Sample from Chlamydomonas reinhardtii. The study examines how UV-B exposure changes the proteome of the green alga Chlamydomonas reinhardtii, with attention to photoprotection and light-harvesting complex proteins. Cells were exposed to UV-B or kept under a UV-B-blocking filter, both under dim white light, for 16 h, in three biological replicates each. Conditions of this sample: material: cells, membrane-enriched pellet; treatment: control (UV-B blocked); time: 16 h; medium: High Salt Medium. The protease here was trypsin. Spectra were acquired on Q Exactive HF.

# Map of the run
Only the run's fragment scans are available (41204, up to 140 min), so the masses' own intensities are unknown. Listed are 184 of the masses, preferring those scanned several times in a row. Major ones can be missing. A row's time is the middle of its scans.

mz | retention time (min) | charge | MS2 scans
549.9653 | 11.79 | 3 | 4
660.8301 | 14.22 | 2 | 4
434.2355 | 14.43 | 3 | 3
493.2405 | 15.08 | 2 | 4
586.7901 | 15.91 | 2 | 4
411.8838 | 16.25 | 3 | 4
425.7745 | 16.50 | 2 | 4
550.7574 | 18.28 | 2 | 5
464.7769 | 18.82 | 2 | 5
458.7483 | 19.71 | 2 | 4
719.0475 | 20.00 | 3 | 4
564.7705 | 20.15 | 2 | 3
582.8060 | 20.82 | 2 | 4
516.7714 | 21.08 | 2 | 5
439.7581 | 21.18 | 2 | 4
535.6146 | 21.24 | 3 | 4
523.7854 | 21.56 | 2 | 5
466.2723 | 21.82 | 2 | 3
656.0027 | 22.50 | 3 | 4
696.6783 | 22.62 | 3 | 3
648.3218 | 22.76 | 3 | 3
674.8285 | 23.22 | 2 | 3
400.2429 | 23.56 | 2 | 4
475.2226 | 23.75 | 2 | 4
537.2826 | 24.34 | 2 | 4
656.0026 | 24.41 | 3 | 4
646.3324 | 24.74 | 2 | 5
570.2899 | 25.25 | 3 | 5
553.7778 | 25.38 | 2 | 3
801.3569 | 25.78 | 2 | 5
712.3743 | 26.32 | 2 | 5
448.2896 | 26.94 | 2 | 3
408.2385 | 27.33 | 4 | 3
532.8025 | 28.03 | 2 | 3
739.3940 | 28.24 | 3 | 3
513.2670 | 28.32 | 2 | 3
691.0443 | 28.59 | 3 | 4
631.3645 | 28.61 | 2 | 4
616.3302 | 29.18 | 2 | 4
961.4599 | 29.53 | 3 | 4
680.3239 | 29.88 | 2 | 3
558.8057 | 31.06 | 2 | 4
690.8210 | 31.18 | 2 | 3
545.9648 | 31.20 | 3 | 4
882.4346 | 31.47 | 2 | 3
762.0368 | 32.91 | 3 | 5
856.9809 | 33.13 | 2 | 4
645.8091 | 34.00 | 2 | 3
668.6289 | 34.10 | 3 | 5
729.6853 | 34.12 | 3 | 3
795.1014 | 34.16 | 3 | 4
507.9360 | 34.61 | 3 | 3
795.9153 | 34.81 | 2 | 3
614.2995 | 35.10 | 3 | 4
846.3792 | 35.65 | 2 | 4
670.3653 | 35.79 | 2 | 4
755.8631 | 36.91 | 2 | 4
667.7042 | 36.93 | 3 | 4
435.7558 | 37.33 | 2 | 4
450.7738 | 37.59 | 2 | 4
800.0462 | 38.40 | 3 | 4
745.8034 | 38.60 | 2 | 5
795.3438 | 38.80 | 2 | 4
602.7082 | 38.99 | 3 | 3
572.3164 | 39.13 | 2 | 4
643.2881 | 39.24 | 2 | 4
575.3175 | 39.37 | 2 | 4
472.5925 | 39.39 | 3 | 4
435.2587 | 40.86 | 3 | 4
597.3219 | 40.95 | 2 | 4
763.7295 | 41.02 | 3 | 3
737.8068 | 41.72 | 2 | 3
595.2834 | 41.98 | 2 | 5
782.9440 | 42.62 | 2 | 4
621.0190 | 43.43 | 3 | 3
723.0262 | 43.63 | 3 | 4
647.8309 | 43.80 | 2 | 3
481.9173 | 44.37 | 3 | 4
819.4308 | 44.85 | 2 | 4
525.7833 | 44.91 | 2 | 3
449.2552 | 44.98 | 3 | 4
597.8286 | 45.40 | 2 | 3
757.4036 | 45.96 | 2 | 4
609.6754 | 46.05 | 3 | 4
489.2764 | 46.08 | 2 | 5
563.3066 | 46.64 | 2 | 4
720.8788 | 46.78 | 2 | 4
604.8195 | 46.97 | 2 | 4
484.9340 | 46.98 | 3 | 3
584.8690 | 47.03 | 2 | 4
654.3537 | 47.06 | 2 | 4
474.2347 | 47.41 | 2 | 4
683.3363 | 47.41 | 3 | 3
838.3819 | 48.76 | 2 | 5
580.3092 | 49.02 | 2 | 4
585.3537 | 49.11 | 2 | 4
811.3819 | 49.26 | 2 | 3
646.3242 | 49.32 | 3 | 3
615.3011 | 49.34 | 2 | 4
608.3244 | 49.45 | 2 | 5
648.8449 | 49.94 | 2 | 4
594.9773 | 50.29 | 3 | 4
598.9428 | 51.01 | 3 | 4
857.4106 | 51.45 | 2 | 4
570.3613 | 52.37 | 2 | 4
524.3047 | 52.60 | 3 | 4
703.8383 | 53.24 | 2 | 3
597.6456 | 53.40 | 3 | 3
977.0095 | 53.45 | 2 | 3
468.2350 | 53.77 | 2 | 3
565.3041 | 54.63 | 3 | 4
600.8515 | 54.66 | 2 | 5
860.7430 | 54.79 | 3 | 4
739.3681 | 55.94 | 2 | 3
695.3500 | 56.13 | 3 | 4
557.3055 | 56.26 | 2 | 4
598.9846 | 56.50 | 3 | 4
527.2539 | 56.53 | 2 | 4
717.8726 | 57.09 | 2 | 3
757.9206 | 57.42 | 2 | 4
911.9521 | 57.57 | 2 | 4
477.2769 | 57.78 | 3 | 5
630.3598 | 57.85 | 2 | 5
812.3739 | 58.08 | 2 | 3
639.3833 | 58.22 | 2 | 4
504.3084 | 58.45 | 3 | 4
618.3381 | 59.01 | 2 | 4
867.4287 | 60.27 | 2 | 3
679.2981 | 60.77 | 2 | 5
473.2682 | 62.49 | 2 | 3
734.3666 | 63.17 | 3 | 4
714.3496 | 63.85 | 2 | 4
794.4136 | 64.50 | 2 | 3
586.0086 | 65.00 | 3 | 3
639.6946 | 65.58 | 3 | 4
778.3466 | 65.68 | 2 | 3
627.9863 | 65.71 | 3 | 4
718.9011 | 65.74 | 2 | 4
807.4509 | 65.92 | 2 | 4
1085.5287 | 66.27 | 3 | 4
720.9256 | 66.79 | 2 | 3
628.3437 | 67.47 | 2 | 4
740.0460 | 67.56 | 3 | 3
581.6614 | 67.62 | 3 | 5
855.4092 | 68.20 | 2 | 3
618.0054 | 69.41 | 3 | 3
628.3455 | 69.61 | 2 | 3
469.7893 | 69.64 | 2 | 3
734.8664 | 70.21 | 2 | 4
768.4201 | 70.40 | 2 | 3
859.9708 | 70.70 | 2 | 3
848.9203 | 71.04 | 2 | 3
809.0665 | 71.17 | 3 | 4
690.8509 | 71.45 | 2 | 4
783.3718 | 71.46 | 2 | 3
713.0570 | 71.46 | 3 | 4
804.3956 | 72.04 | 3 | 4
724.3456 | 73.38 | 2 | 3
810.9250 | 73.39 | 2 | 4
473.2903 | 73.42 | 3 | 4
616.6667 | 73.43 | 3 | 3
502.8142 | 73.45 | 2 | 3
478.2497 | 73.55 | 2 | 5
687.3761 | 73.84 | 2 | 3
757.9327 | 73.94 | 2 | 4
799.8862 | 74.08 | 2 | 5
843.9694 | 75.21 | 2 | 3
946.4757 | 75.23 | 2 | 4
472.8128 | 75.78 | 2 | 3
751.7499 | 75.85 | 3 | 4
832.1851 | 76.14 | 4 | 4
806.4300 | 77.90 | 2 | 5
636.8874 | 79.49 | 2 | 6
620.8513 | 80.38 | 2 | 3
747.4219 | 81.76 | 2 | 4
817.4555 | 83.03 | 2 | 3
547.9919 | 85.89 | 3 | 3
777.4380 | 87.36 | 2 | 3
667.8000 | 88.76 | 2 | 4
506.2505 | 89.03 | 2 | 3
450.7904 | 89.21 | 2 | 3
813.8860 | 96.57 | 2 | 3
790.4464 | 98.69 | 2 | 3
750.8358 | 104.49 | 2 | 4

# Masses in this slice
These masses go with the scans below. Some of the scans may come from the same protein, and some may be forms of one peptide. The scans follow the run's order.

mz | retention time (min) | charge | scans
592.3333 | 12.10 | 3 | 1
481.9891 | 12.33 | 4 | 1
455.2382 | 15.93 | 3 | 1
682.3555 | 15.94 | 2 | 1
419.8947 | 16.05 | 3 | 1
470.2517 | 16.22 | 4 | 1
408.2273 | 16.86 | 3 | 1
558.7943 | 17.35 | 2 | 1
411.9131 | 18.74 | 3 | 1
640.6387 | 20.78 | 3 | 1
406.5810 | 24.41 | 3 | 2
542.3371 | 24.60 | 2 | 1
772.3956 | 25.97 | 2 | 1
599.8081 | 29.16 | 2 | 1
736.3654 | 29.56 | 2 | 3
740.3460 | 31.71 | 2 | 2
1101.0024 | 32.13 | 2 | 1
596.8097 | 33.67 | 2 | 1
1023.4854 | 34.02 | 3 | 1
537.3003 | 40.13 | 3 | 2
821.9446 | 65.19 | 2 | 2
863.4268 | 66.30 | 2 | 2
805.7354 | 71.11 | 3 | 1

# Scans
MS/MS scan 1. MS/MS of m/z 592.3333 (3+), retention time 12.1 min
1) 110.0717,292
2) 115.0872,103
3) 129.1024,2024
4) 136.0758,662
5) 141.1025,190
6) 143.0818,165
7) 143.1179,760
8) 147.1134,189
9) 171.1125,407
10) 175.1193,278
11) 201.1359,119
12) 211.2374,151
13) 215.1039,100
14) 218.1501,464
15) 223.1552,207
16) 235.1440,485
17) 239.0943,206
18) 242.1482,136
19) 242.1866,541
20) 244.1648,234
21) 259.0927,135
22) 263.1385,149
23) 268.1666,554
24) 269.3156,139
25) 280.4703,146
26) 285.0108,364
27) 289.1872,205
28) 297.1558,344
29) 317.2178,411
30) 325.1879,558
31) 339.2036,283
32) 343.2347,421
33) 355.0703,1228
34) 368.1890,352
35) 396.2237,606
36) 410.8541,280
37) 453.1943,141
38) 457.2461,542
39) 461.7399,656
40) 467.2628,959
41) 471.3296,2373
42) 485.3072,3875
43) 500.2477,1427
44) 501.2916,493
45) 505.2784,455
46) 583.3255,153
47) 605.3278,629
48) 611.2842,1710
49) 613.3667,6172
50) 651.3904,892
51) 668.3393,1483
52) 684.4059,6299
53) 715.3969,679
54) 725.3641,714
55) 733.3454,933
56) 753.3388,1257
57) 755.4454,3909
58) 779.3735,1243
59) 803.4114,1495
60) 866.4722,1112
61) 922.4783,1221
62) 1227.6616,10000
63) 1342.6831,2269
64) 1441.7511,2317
Best hit: LKPAPSGPSGQAAGAPAVAK [strong, 90%]
Explained peaks:
147.1134 → y1 +K
218.1501 → y2 +A
317.2178 → y3 +V
485.3072 → y5 +PA
613.3667 → y7 +GA
684.4059 → y8 +A
755.4454 → y9 +A
242.1866 → b2 +LK
651.3904 → b7
129.1024 → y1-H2O
866.4722 → y10-NH3
505.2784 → y12-H2O²⁺
1441.7511 → b17-NH3
242.1482 → internal AVA
268.1666 → internal PAV
297.1558 → internal AGAP
339.2036 → internal APAV

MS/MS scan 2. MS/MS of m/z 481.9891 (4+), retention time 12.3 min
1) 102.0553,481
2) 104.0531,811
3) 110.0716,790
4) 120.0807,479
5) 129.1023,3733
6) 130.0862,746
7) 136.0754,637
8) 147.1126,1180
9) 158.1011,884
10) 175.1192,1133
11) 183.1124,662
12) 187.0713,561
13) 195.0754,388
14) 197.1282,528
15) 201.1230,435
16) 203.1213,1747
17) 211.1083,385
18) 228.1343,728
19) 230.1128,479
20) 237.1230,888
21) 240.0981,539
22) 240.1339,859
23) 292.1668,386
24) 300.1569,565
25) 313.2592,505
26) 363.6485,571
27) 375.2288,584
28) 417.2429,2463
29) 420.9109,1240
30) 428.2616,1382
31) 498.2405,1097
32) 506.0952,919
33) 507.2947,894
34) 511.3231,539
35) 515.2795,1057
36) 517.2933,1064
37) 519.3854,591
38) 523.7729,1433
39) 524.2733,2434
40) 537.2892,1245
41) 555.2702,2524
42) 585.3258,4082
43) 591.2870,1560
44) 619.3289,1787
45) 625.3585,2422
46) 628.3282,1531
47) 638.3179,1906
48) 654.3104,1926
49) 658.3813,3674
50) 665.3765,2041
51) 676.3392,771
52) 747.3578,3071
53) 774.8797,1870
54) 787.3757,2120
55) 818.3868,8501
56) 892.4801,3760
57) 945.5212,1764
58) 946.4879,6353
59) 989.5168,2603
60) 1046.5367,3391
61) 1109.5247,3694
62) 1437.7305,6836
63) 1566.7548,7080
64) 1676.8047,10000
Best hit: MVQEAEKYKADDEQLK [very strong, 99%]
Explained peaks:
147.1126 → y1 +K
517.2933 → y4 +EQL
747.3578 → y6 +DD
818.3868 → y7 +A
946.4879 → y8 +K
555.2702 → y9²⁺ +Y
619.3289 → y10²⁺ +K
1437.7305 → y12 +AE
1566.7548 → y13 +E
129.1023 → y1-H2O
130.0862 → y1-NH3
774.8797 → y13-H2O²⁺
1676.8047 → y14-H2O
638.3179 → b11-H2O²⁺
203.1213 → a2
187.0713 → internal AD
228.1343 → internal VQ
292.1668 → internal KY
102.0553 → imm E
104.0531 → imm M
136.0754 → imm Y

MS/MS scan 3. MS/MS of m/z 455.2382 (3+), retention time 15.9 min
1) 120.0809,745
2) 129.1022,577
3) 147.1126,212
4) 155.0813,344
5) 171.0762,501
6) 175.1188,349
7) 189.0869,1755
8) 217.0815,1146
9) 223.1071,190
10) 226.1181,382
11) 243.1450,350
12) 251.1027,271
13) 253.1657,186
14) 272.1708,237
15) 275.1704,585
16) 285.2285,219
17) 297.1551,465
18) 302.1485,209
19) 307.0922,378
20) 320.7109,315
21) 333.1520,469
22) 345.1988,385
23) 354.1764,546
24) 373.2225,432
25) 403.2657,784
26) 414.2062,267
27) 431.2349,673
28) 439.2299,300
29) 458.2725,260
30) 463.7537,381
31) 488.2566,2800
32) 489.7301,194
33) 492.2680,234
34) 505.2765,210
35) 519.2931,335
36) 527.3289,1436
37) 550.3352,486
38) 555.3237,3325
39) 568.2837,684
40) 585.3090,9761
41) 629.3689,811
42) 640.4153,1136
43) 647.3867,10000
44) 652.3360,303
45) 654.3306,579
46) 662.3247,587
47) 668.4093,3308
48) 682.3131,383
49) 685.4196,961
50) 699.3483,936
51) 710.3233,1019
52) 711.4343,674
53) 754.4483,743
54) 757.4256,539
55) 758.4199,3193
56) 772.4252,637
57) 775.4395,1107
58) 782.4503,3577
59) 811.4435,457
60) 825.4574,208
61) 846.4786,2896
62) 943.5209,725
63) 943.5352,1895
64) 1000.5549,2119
Best hit: SEFGPAQPFKGAK [very strong, 99%]
Explained peaks:
147.1126 → y1 +K
275.1704 → y3 +GA
403.2657 → y4 +K
550.3352 → y5 +F
647.3867 → y6 +P
775.4395 → y7 +Q
846.4786 → y8 +A
943.5352 → y9 +P
1000.5549 → y10 +G
217.0815 → b2 +SE
129.1022 → y1-H2O
758.4199 → y7-NH3
463.7537 → y9-NH3²⁺
492.2680 → y10-NH3²⁺
189.0869 → a2
226.1181 → internal GPA
297.1551 → internal PAQ
302.1485 → internal FGP
354.1764 → internal GPAQ
373.2225 → internal PFK
120.0809 → imm F

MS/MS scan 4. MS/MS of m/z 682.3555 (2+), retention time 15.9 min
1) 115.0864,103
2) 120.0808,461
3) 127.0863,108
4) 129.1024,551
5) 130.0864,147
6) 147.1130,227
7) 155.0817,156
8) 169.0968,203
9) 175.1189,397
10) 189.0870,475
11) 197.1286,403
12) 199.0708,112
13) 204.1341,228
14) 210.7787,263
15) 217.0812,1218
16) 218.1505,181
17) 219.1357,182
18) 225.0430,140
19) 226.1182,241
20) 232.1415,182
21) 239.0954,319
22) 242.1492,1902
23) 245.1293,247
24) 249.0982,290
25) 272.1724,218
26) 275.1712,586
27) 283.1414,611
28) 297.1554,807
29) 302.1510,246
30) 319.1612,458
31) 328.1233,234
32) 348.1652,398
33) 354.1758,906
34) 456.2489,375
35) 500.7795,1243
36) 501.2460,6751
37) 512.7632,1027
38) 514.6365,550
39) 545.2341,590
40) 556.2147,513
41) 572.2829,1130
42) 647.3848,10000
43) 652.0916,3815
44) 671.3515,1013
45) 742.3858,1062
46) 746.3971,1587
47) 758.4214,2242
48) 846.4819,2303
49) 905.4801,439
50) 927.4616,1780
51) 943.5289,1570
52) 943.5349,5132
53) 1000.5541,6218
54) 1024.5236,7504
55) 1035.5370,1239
Same neutral mass as scan 3, at another charge and at about the same time. Shared peaks include that scan's b2, y1, y3, y6, y8, y9 and y10.
Best hit: SEFGPAQPFKGAK [very strong, 99%]
Explained peaks:
147.1130 → y1 +K
218.1505 → y2 +A
275.1712 → y3 +G
647.3848 → y6 +PFK
846.4819 → y8 +AQ
943.5349 → y9 +P
1000.5541 → y10 +G
500.7795 → y10²⁺
217.0812 → b2 +SE
129.1024 → y1-H2O
130.0864 → y1-NH3
758.4214 → y7-NH3
199.0708 → b2-H2O
189.0870 → a2
127.0863 → internal GP-CO
155.0817 → internal GP
169.0968 → internal PA
226.1182 → internal QP
245.1293 → internal PF
297.1554 → internal PAQ
302.1510 → internal FGP
354.1758 → internal GPAQ
120.0808 → imm F

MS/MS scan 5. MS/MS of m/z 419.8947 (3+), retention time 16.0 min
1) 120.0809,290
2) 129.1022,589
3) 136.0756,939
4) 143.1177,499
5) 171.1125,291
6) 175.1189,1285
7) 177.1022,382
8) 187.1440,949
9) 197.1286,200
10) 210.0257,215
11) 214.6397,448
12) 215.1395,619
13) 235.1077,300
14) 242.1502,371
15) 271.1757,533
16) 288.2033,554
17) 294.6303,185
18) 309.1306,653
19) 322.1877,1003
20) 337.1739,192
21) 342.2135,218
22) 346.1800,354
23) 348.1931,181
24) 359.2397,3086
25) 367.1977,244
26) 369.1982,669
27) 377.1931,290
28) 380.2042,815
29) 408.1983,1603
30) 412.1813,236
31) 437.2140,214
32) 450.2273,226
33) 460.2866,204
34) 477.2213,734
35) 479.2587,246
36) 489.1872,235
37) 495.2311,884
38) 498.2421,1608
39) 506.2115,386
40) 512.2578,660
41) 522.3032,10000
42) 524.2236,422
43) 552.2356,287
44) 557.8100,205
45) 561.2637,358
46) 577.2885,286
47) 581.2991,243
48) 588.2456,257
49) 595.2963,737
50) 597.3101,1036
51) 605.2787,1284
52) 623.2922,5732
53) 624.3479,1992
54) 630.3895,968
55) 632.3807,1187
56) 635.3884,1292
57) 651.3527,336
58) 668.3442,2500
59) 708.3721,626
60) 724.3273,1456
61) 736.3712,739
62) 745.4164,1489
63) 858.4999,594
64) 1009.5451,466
Best hit: GGGHVSQIYALR [very strong, 99%]
Explained peaks:
175.1189 → y1 +R
288.2033 → y2 +L
359.2397 → y3 +A
522.3032 → y4 +Y
635.3884 → y5 +I
309.1306 → b4
408.1983 → b5 +V
495.2311 → b6 +S
623.2922 → b7 +Q
736.3712 → b8 +I
271.1757 → y2-NH3
342.2135 → y3-NH3
477.2213 → b6-H2O
605.2787 → b7-H2O
380.2042 → a5
595.2963 → a7
235.1077 → internal YA
242.1502 → internal QI
348.1931 → internal IYA
136.0756 → imm Y

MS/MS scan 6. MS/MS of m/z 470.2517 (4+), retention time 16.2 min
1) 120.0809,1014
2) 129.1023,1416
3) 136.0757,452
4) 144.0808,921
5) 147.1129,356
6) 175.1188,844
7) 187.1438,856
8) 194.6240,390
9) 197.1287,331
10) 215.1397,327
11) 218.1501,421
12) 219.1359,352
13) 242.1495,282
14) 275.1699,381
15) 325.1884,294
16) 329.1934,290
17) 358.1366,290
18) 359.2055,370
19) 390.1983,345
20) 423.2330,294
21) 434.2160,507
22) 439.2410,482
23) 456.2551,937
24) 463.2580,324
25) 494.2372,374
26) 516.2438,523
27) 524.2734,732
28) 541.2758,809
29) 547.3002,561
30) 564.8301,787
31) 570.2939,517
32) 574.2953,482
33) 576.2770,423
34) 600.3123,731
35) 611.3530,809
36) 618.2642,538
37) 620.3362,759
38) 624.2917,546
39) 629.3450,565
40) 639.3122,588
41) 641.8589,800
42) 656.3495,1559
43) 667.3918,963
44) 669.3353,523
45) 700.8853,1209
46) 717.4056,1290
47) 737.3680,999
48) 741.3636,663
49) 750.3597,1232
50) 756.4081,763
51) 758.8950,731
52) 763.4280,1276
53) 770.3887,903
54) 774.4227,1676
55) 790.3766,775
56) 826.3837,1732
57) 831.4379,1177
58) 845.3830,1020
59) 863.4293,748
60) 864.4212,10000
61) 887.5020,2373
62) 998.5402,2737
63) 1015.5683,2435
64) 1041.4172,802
Best hit: FSKDGSQLQLTAVDGRR [strong, 90%]
Explained peaks:
175.1188 → y1 +R
194.6240 → y3²⁺ +GR
774.4227 → y7
887.5020 → y8 +L
1015.5683 → y9 +Q
564.8301 → y10²⁺ +L
700.8853 → y13²⁺ +GSQ
863.4293 → b8
656.3495 → y6-NH3
756.4081 → y7-H2O
998.5402 → y9-NH3
620.3362 → y11-NH3²⁺
737.3680 → b14-NH3²⁺
120.0809 → imm F

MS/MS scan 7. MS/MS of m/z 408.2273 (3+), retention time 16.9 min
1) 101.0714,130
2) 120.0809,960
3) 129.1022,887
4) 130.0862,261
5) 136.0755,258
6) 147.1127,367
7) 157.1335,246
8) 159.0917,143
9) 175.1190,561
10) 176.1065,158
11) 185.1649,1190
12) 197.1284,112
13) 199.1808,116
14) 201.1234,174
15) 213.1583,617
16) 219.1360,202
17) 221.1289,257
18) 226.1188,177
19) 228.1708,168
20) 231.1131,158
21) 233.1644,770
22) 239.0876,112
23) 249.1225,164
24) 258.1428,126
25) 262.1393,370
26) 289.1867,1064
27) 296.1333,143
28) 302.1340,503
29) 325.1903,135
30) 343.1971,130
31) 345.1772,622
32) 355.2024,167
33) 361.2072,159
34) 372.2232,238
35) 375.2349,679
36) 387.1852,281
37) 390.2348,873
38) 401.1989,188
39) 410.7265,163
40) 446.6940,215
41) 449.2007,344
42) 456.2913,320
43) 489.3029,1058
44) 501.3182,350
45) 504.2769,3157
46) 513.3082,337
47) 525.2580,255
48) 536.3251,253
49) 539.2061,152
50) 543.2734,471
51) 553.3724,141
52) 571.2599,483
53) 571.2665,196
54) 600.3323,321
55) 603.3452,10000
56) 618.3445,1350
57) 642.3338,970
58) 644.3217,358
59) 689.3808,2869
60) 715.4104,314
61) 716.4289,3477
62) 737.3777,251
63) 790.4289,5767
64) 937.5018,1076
Best hit: TALFTAEVKDK [very strong, 99%]
Explained peaks:
147.1127 → y1 +K
262.1393 → y2 +D
390.2348 → y3 +K
489.3029 → y4 +V
618.3445 → y5 +E
689.3808 → y6 +A
790.4289 → y7 +T
937.5018 → y8 +F
129.1022 → y1-H2O
130.0862 → y1-NH3
372.2232 → y3-H2O
600.3323 → y5-H2O
302.1340 → internal TAE
343.1971 → internal VKD
449.2007 → internal FTAE
120.0809 → imm F
Likely interfering peptide: VLVESIR [z=2] - y1 175.1190, b2 213.1583, y3 375.2349, y4 504.2769, y5 603.3452, y6 716.4289

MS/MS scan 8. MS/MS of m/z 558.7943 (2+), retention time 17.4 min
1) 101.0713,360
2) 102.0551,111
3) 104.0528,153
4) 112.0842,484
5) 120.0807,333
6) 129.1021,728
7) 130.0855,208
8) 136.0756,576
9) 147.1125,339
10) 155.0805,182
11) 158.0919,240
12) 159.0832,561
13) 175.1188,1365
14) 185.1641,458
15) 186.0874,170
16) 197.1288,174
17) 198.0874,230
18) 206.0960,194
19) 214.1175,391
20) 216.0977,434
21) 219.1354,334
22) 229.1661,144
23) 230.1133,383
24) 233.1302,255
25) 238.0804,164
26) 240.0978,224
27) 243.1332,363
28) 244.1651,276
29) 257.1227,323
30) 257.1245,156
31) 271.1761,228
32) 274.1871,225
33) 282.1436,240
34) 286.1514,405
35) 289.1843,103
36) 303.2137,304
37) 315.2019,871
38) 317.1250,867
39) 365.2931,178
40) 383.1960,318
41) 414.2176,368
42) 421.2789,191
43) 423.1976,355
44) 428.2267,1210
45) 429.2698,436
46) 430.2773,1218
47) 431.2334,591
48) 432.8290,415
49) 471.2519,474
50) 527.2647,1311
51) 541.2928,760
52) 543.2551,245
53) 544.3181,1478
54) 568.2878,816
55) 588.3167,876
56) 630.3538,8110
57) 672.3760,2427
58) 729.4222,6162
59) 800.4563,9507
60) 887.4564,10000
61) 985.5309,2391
Best hit: MGQAVAEAALR [very strong, 99%]
Explained peaks:
175.1188 → y1 +R
430.2773 → y4 +AAL
630.3538 → y6 +AE
729.4222 → y7 +V
800.4563 → y8 +A
985.5309 → y10 +GQ
317.1250 → b3 +MGQ
158.0919 → y1-NH3
271.1761 → y2-NH3
186.0874 → internal GQ
257.1227 → internal GQA
101.0713 → imm Q
102.0551 → imm E
104.0528 → imm M

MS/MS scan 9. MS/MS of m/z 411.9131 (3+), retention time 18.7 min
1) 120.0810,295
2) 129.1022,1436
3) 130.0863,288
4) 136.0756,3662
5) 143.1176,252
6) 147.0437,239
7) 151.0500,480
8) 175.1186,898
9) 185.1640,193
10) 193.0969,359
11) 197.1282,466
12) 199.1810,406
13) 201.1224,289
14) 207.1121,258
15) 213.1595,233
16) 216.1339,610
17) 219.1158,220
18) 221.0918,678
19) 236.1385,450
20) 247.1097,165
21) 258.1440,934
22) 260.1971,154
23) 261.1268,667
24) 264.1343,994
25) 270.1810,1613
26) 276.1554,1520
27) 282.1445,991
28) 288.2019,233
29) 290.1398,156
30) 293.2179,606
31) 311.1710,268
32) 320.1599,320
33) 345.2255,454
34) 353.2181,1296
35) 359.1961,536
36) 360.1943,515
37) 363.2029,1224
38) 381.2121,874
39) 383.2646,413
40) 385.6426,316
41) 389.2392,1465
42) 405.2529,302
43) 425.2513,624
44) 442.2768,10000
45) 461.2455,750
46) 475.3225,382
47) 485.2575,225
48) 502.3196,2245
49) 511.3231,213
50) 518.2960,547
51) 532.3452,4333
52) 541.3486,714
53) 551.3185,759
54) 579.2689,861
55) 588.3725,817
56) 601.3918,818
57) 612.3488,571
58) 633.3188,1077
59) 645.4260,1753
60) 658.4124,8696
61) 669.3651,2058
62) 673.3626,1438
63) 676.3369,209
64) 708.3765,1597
Best hit: LM(ox)VTQLGLSKK [strong, 90%]
Explained peaks:
475.3225 → y4
532.3452 → y5 +G
645.4260 → y6 +L
261.1268 → b2 +LM(ox)
360.1943 → b3 +V
461.2455 → b4 +T
129.1022 → y1-H2O
130.0863 → y1-NH3
197.1282 → b2-CH4SO

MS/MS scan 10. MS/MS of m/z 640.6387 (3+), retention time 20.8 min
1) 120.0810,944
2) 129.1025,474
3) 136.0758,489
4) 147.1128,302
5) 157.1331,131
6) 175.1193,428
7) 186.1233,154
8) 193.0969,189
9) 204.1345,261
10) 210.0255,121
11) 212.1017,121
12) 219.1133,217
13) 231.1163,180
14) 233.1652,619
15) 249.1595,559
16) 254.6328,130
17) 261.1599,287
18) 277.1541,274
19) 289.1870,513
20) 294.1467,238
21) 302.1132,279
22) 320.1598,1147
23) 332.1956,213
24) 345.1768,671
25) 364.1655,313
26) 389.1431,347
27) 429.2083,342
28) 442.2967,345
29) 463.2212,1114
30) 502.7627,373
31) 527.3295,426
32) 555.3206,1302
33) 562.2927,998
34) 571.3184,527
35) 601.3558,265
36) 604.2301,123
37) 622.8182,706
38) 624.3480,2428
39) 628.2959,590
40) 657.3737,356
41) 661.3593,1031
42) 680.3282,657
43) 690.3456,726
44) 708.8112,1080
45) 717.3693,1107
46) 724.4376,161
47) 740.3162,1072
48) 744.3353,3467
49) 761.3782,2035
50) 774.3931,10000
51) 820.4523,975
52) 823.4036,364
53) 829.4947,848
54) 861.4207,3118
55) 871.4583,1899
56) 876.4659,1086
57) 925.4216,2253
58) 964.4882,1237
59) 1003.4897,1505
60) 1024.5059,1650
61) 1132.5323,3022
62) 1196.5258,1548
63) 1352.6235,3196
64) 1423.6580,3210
Best hit: TAFIAGYGDVGKGC(cam)ASAM(ox)K [very strong, 99%]
Explained peaks:
147.1128 → y1 +K
294.1467 → y2 +M(ox)
740.3162 → y7
925.4216 → y9 +GK
463.2212 → y9²⁺
1024.5059 → y10 +V
1196.5258 → y12 +GD
708.8112 → y14²⁺ +GY
744.3353 → y15²⁺ +A
320.1598 → b3 +TAF
129.1025 → y1-H2O
861.4207 → y9-CH4SO
1352.6235 → y14-CH4SO
1423.6580 → y15-CH4SO
332.1956 → internal AFI
120.0810 → imm F
136.0758 → imm Y

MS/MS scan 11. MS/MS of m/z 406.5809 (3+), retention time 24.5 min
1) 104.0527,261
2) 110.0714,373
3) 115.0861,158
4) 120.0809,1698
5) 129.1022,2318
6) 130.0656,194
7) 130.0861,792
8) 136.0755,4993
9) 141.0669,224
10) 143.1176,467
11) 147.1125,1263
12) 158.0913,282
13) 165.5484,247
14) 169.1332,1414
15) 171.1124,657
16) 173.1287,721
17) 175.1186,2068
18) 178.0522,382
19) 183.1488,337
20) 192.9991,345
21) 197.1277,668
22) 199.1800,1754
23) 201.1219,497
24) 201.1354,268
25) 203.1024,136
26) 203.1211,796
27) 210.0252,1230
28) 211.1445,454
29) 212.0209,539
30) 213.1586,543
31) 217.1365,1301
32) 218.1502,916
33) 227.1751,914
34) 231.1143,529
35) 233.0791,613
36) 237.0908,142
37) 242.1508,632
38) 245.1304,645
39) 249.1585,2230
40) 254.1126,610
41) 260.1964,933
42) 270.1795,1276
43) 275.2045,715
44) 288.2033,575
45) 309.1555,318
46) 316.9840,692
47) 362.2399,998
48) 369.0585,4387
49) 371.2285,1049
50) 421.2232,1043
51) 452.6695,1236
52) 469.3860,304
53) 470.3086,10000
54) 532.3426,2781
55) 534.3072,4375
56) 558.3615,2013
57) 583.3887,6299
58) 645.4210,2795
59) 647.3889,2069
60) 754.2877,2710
Compared with scan 9, the neutral mass is about 16.00 Da lighter. The peaks in common include that scan's y5 and y6. Moved by the same mass: scan 9's b2 to 245.1304.
Best hit: LMVTQLGLSKK [strong, 90%]
Explained peaks:
147.1125 → y1 +K
275.2045 → y2 +K
362.2399 → y3 +S
532.3426 → y5 +GL
645.4210 → y6 +L
245.1304 → b2 +LM
129.1022 → y1-H2O
130.0861 → y1-NH3
217.1365 → a2
104.0527 → imm M

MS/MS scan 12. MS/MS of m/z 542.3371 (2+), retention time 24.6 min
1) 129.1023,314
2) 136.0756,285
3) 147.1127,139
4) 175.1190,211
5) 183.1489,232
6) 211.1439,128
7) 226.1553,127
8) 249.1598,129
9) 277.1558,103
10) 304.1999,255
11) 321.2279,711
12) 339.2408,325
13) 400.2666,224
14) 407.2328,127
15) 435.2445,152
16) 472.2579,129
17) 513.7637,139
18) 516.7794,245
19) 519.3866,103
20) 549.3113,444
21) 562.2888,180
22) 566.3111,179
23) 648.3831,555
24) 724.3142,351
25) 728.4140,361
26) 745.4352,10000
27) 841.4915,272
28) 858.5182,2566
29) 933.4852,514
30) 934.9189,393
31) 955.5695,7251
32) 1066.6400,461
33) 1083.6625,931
Best hit: KPLPVFQVR [very strong, 99%]
Explained peaks:
175.1190 → y1 +R
549.3113 → y4 +FQV
648.3831 → y5 +V
745.4352 → y6 +P
858.5182 → y7 +L
955.5695 → y8 +P
226.1553 → b2 +KP
339.2408 → b3 +L
728.4140 → y6-NH3
841.4915 → y7-NH3
321.2279 → b3-H2O
1083.6625 → precursor
183.1489 → internal PL-CO
211.1439 → internal PL
472.2579 → internal PVFQ

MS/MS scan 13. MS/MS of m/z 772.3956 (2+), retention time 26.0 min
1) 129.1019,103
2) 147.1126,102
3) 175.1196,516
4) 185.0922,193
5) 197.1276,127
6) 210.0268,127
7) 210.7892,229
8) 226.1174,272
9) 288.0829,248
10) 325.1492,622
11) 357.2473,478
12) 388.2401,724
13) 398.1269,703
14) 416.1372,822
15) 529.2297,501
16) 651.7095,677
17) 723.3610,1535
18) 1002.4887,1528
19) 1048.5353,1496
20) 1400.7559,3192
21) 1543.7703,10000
Best hit: (fo)-DGSQLQLTAVDGRR [weak, 40%] or none of these [weak, 60%]
Explained peaks:
175.1196 → y1 +R
388.2401 → y3 +GR
1400.7559 → y13
288.0829 → b3 +(fo)-DGS
416.1372 → b4 +Q
529.2297 → b5 +L
398.1269 → b4-H2O
1543.7703 → precursor

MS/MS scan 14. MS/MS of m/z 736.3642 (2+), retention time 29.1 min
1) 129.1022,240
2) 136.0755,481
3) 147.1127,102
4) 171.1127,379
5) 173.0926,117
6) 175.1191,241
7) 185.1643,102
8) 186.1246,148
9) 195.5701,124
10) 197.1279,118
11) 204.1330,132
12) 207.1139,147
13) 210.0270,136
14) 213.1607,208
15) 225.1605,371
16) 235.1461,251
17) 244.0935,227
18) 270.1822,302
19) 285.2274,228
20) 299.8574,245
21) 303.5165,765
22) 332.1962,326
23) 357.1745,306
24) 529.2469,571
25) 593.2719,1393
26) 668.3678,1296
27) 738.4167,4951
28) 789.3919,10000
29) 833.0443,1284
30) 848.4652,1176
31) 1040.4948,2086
Best hit: GLVYSYPVTC(cam)AGGK [very strong, 99%]
Explained peaks:
147.1127 → y1 +K
204.1330 → y2 +G
332.1962 → y4 +AG
593.2719 → y6 +TC(cam)
789.3919 → y8 +PV
171.1127 → b2 +GL
270.1822 → b3 +V
129.1022 → y1-H2O
186.1246 → y2-H2O
185.1643 → internal LV-CO
197.1279 → internal PV
213.1607 → internal LV
529.2469 → internal PVTC(cam)A
136.0755 → imm Y

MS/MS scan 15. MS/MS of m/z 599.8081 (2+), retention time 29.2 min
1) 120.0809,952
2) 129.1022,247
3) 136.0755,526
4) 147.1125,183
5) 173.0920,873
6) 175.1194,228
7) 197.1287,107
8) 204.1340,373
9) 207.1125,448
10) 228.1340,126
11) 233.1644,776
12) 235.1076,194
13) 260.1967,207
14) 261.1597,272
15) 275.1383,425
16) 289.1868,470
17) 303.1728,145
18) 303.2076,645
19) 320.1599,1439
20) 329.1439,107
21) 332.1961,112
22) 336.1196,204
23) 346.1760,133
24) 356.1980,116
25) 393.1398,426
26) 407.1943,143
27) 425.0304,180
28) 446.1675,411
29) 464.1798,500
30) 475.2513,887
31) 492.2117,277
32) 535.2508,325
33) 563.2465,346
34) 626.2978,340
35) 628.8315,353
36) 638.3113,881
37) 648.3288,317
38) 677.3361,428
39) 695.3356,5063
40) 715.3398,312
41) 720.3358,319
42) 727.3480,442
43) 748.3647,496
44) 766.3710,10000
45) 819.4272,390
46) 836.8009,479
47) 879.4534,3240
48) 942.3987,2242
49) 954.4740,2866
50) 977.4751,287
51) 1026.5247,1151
Compared with scan 10, this peptide measures about 721.29 Da lighter. Recurring here: scan 10's b3 and y1. Moved by the same mass: that scan's y9 to 204.1340 (y2 here).
Best hit: TAFIAGYGDVGK [very strong, 99%]
Explained peaks:
147.1125 → y1 +K
204.1340 → y2 +G
475.2513 → y5 +GDV
638.3113 → y6 +Y
695.3356 → y7 +G
766.3710 → y8 +A
879.4534 → y9 +I
1026.5247 → y10 +F
173.0920 → b2 +TA
320.1599 → b3 +F
129.1022 → y1-H2O
748.3647 → y8-H2O
977.4751 → b10-H2O
233.1644 → internal FI-CO
261.1597 → internal FI
329.1439 → internal GDVG
332.1961 → internal AFI
336.1196 → internal YGD
393.1398 → internal GYGD
120.0809 → imm F
136.0755 → imm Y

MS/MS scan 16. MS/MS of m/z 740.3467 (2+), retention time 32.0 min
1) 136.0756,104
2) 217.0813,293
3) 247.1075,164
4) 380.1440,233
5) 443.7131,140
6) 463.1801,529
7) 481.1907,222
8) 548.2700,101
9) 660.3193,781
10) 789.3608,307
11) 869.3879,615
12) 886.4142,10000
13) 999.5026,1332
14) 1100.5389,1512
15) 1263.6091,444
Best hit: SEYTLPEGNQWR [very strong, 99%]
Explained peaks:
660.3193 → y5
789.3608 → y6 +E
886.4142 → y7 +P
443.7131 → y7²⁺
999.5026 → y8 +L
1100.5389 → y9 +T
1263.6091 → y10 +Y
217.0813 → b2 +SE
380.1440 → b3 +Y
481.1907 → b4 +T
869.3879 → y7-NH3
463.1801 → b4-H2O
136.0756 → imm Y

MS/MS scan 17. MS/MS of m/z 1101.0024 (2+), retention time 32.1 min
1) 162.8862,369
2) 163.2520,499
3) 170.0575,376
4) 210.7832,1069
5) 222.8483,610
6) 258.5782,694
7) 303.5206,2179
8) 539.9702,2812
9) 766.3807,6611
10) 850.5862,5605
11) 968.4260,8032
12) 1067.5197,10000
Best hit: GTPGGSWTSM(ox)GVVSDGSYGVQR [weak, 60%] or none of these [weak, 40%]
Explained peaks:
766.3807 → y7
968.4260 → y9 +SD
1067.5197 → y10 +V

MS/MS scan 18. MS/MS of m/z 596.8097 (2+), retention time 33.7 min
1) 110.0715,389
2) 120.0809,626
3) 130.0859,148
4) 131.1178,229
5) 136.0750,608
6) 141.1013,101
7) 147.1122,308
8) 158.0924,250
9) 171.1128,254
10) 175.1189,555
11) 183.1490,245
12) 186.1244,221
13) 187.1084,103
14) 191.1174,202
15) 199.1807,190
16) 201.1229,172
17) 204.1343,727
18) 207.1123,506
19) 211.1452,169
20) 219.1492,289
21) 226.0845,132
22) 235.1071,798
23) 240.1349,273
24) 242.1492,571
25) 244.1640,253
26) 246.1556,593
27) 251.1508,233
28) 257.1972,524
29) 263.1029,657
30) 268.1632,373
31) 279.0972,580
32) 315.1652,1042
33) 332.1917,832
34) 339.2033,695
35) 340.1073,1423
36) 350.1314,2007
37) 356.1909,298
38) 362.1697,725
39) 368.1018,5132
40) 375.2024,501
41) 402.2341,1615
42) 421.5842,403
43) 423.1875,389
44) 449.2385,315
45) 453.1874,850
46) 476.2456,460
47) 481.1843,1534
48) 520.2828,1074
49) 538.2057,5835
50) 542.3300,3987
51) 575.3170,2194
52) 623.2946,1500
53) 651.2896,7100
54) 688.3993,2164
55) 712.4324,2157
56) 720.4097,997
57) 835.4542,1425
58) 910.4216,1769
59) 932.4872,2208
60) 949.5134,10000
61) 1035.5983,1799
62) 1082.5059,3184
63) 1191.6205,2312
Best hit: C(pyrocam)SHLGLPIQGK [moderate, 70%] or none of these [very weak, 30%]
Explained peaks:
147.1122 → y1 +K
204.1343 → y2 +G
332.1917 → y3 +Q
542.3300 → y5 +PI
712.4324 → y7 +GL
368.1018 → b3 +C(pyrocam)SH
481.1843 → b4 +L
538.2057 → b5 +G
651.2896 → b6 +L
130.0859 → y1-NH3
186.1244 → y2-H2O
187.1084 → y2-NH3
315.1652 → y3-NH3
340.1073 → a3
453.1874 → a4
623.2946 → a6
268.1632 → internal GLP
339.2033 → internal PIQ
110.0715 → imm H

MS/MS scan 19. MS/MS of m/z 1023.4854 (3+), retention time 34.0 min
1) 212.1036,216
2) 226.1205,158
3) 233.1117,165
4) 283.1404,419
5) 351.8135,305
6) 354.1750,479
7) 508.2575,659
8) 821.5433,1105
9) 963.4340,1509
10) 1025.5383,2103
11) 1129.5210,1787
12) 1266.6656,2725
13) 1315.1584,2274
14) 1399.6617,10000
Best hit: LYQGGAGAGGMPGGAPGAGAAPSGGSGAGPKIEEVD [weak, 60%] or none of these [weak, 40%]
Explained peaks:
233.1117 → y2 +VD
963.4340 → b11
1399.6617 → b17
212.1036 → internal PGG
226.1205 → internal GAP
283.1404 → internal PGGA
354.1750 → internal PGAGA

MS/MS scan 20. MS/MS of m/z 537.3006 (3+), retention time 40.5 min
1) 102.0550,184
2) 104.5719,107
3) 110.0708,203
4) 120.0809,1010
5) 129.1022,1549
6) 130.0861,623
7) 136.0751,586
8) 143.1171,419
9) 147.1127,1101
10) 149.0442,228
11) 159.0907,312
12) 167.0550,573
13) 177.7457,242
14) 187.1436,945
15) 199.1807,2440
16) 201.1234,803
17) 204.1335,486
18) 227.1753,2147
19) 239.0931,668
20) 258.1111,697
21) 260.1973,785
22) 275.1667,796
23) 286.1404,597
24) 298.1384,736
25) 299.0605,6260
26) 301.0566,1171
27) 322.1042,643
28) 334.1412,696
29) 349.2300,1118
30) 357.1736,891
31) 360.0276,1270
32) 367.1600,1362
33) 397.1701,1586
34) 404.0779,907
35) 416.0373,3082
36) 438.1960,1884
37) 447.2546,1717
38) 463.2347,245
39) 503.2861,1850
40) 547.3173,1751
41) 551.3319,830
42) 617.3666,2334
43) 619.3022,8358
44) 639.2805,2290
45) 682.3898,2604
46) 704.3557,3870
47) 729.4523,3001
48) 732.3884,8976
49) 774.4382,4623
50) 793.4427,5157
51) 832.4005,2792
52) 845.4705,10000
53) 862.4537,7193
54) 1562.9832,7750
Best hit: VFKAEEISSM(ox)VLIK [strong, 90%]
Explained peaks:
147.1127 → y1 +K
260.1973 → y2 +I
187.1436 → y3²⁺ +L
793.4427 → y7
682.3898 → y12²⁺
704.3557 → b6
619.3022 → b11²⁺
732.3884 → b13²⁺ +LI
129.1022 → y1-H2O
130.0861 → y1-NH3
322.1042 → internal SSM(ox)
334.1412 → internal SM(ox)V
102.0550 → imm E
120.0809 → imm F

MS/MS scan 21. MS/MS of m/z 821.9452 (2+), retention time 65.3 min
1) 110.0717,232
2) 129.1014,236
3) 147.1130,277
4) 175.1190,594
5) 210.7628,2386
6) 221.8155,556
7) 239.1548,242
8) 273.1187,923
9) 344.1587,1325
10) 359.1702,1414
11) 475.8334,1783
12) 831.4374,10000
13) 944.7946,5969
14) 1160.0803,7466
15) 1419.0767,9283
Best hit: SANALLEIPC(cam)ASGVIK [strong, 90%]
Explained peaks:
147.1130 → y1 +K
831.4374 → y8
273.1187 → b3 +SAN
344.1587 → b4 +A
129.1014 → y1-H2O

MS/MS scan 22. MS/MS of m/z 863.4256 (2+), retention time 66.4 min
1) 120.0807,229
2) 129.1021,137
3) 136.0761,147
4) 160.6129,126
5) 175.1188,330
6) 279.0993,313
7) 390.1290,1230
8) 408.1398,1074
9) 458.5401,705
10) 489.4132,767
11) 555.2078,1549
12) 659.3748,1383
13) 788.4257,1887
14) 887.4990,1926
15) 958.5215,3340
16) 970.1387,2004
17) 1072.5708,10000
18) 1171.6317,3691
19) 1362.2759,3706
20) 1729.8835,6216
Best hit: (fo)-YSEFVNAVEAGKVER [moderate, 80%] or none of these [very weak, 20%]
Explained peaks:
175.1188 → y1 +R
659.3748 → y6
788.4257 → y7 +E
887.4990 → y8 +V
958.5215 → y9 +A
1072.5708 → y10 +N
1171.6317 → y11 +V
279.0993 → b2 +(fo)-YS
408.1398 → b3 +E
555.2078 → b4 +F
390.1290 → b3-H2O
120.0807 → imm F
136.0761 → imm Y

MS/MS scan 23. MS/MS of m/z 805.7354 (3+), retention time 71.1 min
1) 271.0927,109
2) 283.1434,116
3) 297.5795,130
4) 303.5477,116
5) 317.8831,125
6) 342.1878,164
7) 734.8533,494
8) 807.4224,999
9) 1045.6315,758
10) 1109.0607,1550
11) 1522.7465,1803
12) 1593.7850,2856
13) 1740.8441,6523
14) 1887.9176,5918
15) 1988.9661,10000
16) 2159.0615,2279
Best hit: GAAGGLTFFAPSEERLESGLYSR [strong, 90%]
Explained peaks:
1522.7465 → y13
1593.7850 → y14 +A
1740.8441 → y15 +F
1887.9176 → y16 +F
1988.9661 → y17 +T
2159.0615 → y19 +GL

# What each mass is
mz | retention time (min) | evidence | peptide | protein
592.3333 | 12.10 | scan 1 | LKPAPSGPSGQAAGAPAVAK | Uncharacterized protein (A0A2K3DEJ5)
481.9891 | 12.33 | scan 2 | MVQEAEKYKADDEQLK | HSP70
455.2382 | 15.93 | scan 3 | SEFGPAQPFKGAK | Adenosylhomocysteinase (A8IXE0)
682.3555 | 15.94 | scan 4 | SEFGPAQPFKGAK | Adenosylhomocysteinase (A8IXE0)
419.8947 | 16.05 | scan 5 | GGGHVSQIYALR | Small ribosomal subunit protein uS9c (A8HSU7)
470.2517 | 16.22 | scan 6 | FSKDGSQLQLTAVDGRR | AAA+ ATPase domain-containing protein (A8IL08)
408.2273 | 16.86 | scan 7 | TALFTAEVKDK | Uncharacterized protein (A8I9I9)
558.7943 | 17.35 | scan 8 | MGQAVAEAALR | 4-hydroxy-tetrahydrodipicolinate reductase (A0A2K3CYH1)
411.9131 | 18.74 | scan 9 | LM(ox)VTQLGLSKK | AAA+ ATPase domain-containing protein (A8IL08)
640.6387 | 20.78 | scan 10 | TAFIAGYGDVGKGC(cam)ASAM(ox)K | Adenosylhomocysteinase (A8IXE0)
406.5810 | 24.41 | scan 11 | LMVTQLGLSKK | AAA+ ATPase domain-containing protein (A8IL08)
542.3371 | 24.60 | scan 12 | KPLPVFQVR | Uncharacterized protein (A8I9I9)
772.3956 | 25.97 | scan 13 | (fo)-DGSQLQLTAVDGRR (only a guess) | AAA+ ATPase domain-containing protein (A8IL08), if the peptide is right
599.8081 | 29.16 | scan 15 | TAFIAGYGDVGK | Adenosylhomocysteinase (A8IXE0)
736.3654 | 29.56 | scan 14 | GLVYSYPVTC(cam)AGGK | Malate dehydrogenase (A0A2K3E3Q0)
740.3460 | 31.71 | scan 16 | SEYTLPEGNQWR | AAA+ ATPase domain-containing protein (A8IL08)
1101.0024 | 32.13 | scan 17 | GTPGGSWTSM(ox)GVVSDGSYGVQR (uncertain) | Malate dehydrogenase (A0A2K3E3Q0), if the peptide is right
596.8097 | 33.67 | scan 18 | C(pyrocam)SHLGLPIQGK (uncertain) | Uncharacterized protein (A8I9I9), if the peptide is right
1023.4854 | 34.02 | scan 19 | LYQGGAGAGGMPGGAPGAGAAPSGGSGAGPKIEEVD (uncertain) | a variant or close relative of HSP70, if the peptide is right
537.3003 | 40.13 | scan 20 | VFKAEEISSM(ox)VLIK | HSP70
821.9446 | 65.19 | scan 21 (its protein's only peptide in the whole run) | SANALLEIPC(cam)ASGVIK | Molybdopterin biosynthesis protein CNX1 (A0A2K3DB71) (rests on one peptide)
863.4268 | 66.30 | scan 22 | (fo)-YSEFVNAVEAGKVER (uncertain) | AAA+ ATPase domain-containing protein (A8IL08), if the peptide is right
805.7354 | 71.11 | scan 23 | GAAGGLTFFAPSEERLESGLYSR | AAA+ ATPase domain-containing protein (A8IL08)

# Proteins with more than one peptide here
- Scans 2 and 20: 2 peptides of Heat shock 70 kDa protein (HSP70, P25840). These scans cover residues 115-128 and 524-539 of its 650 residues. Scan 19 may belong here too.
- Scans 3, 4, 10 and 15: 3 peptides of Adenosylhomocysteinase (CHLRE_03g204250v5, A8IXE0). These scans cover residues 43-55 and 263-281 of its 483 residues.
- Scans 6, 9, 11, 16 and 23: 4 peptides of AAA+ ATPase domain-containing protein (CHLRE_12g485800v5, A8IL08). These scans cover residues 121-132, 150-166, 548-570 and 613-623 of its 727 residues. Scans 13 and 22 may belong here too.
- Scans 7 and 12: 2 peptides of Uncharacterized protein (CHLRE_02g093650v5, A8I9I9). These scans cover residues 77-87 and 126-134 of its 145 residues. Scan 18 may belong here too.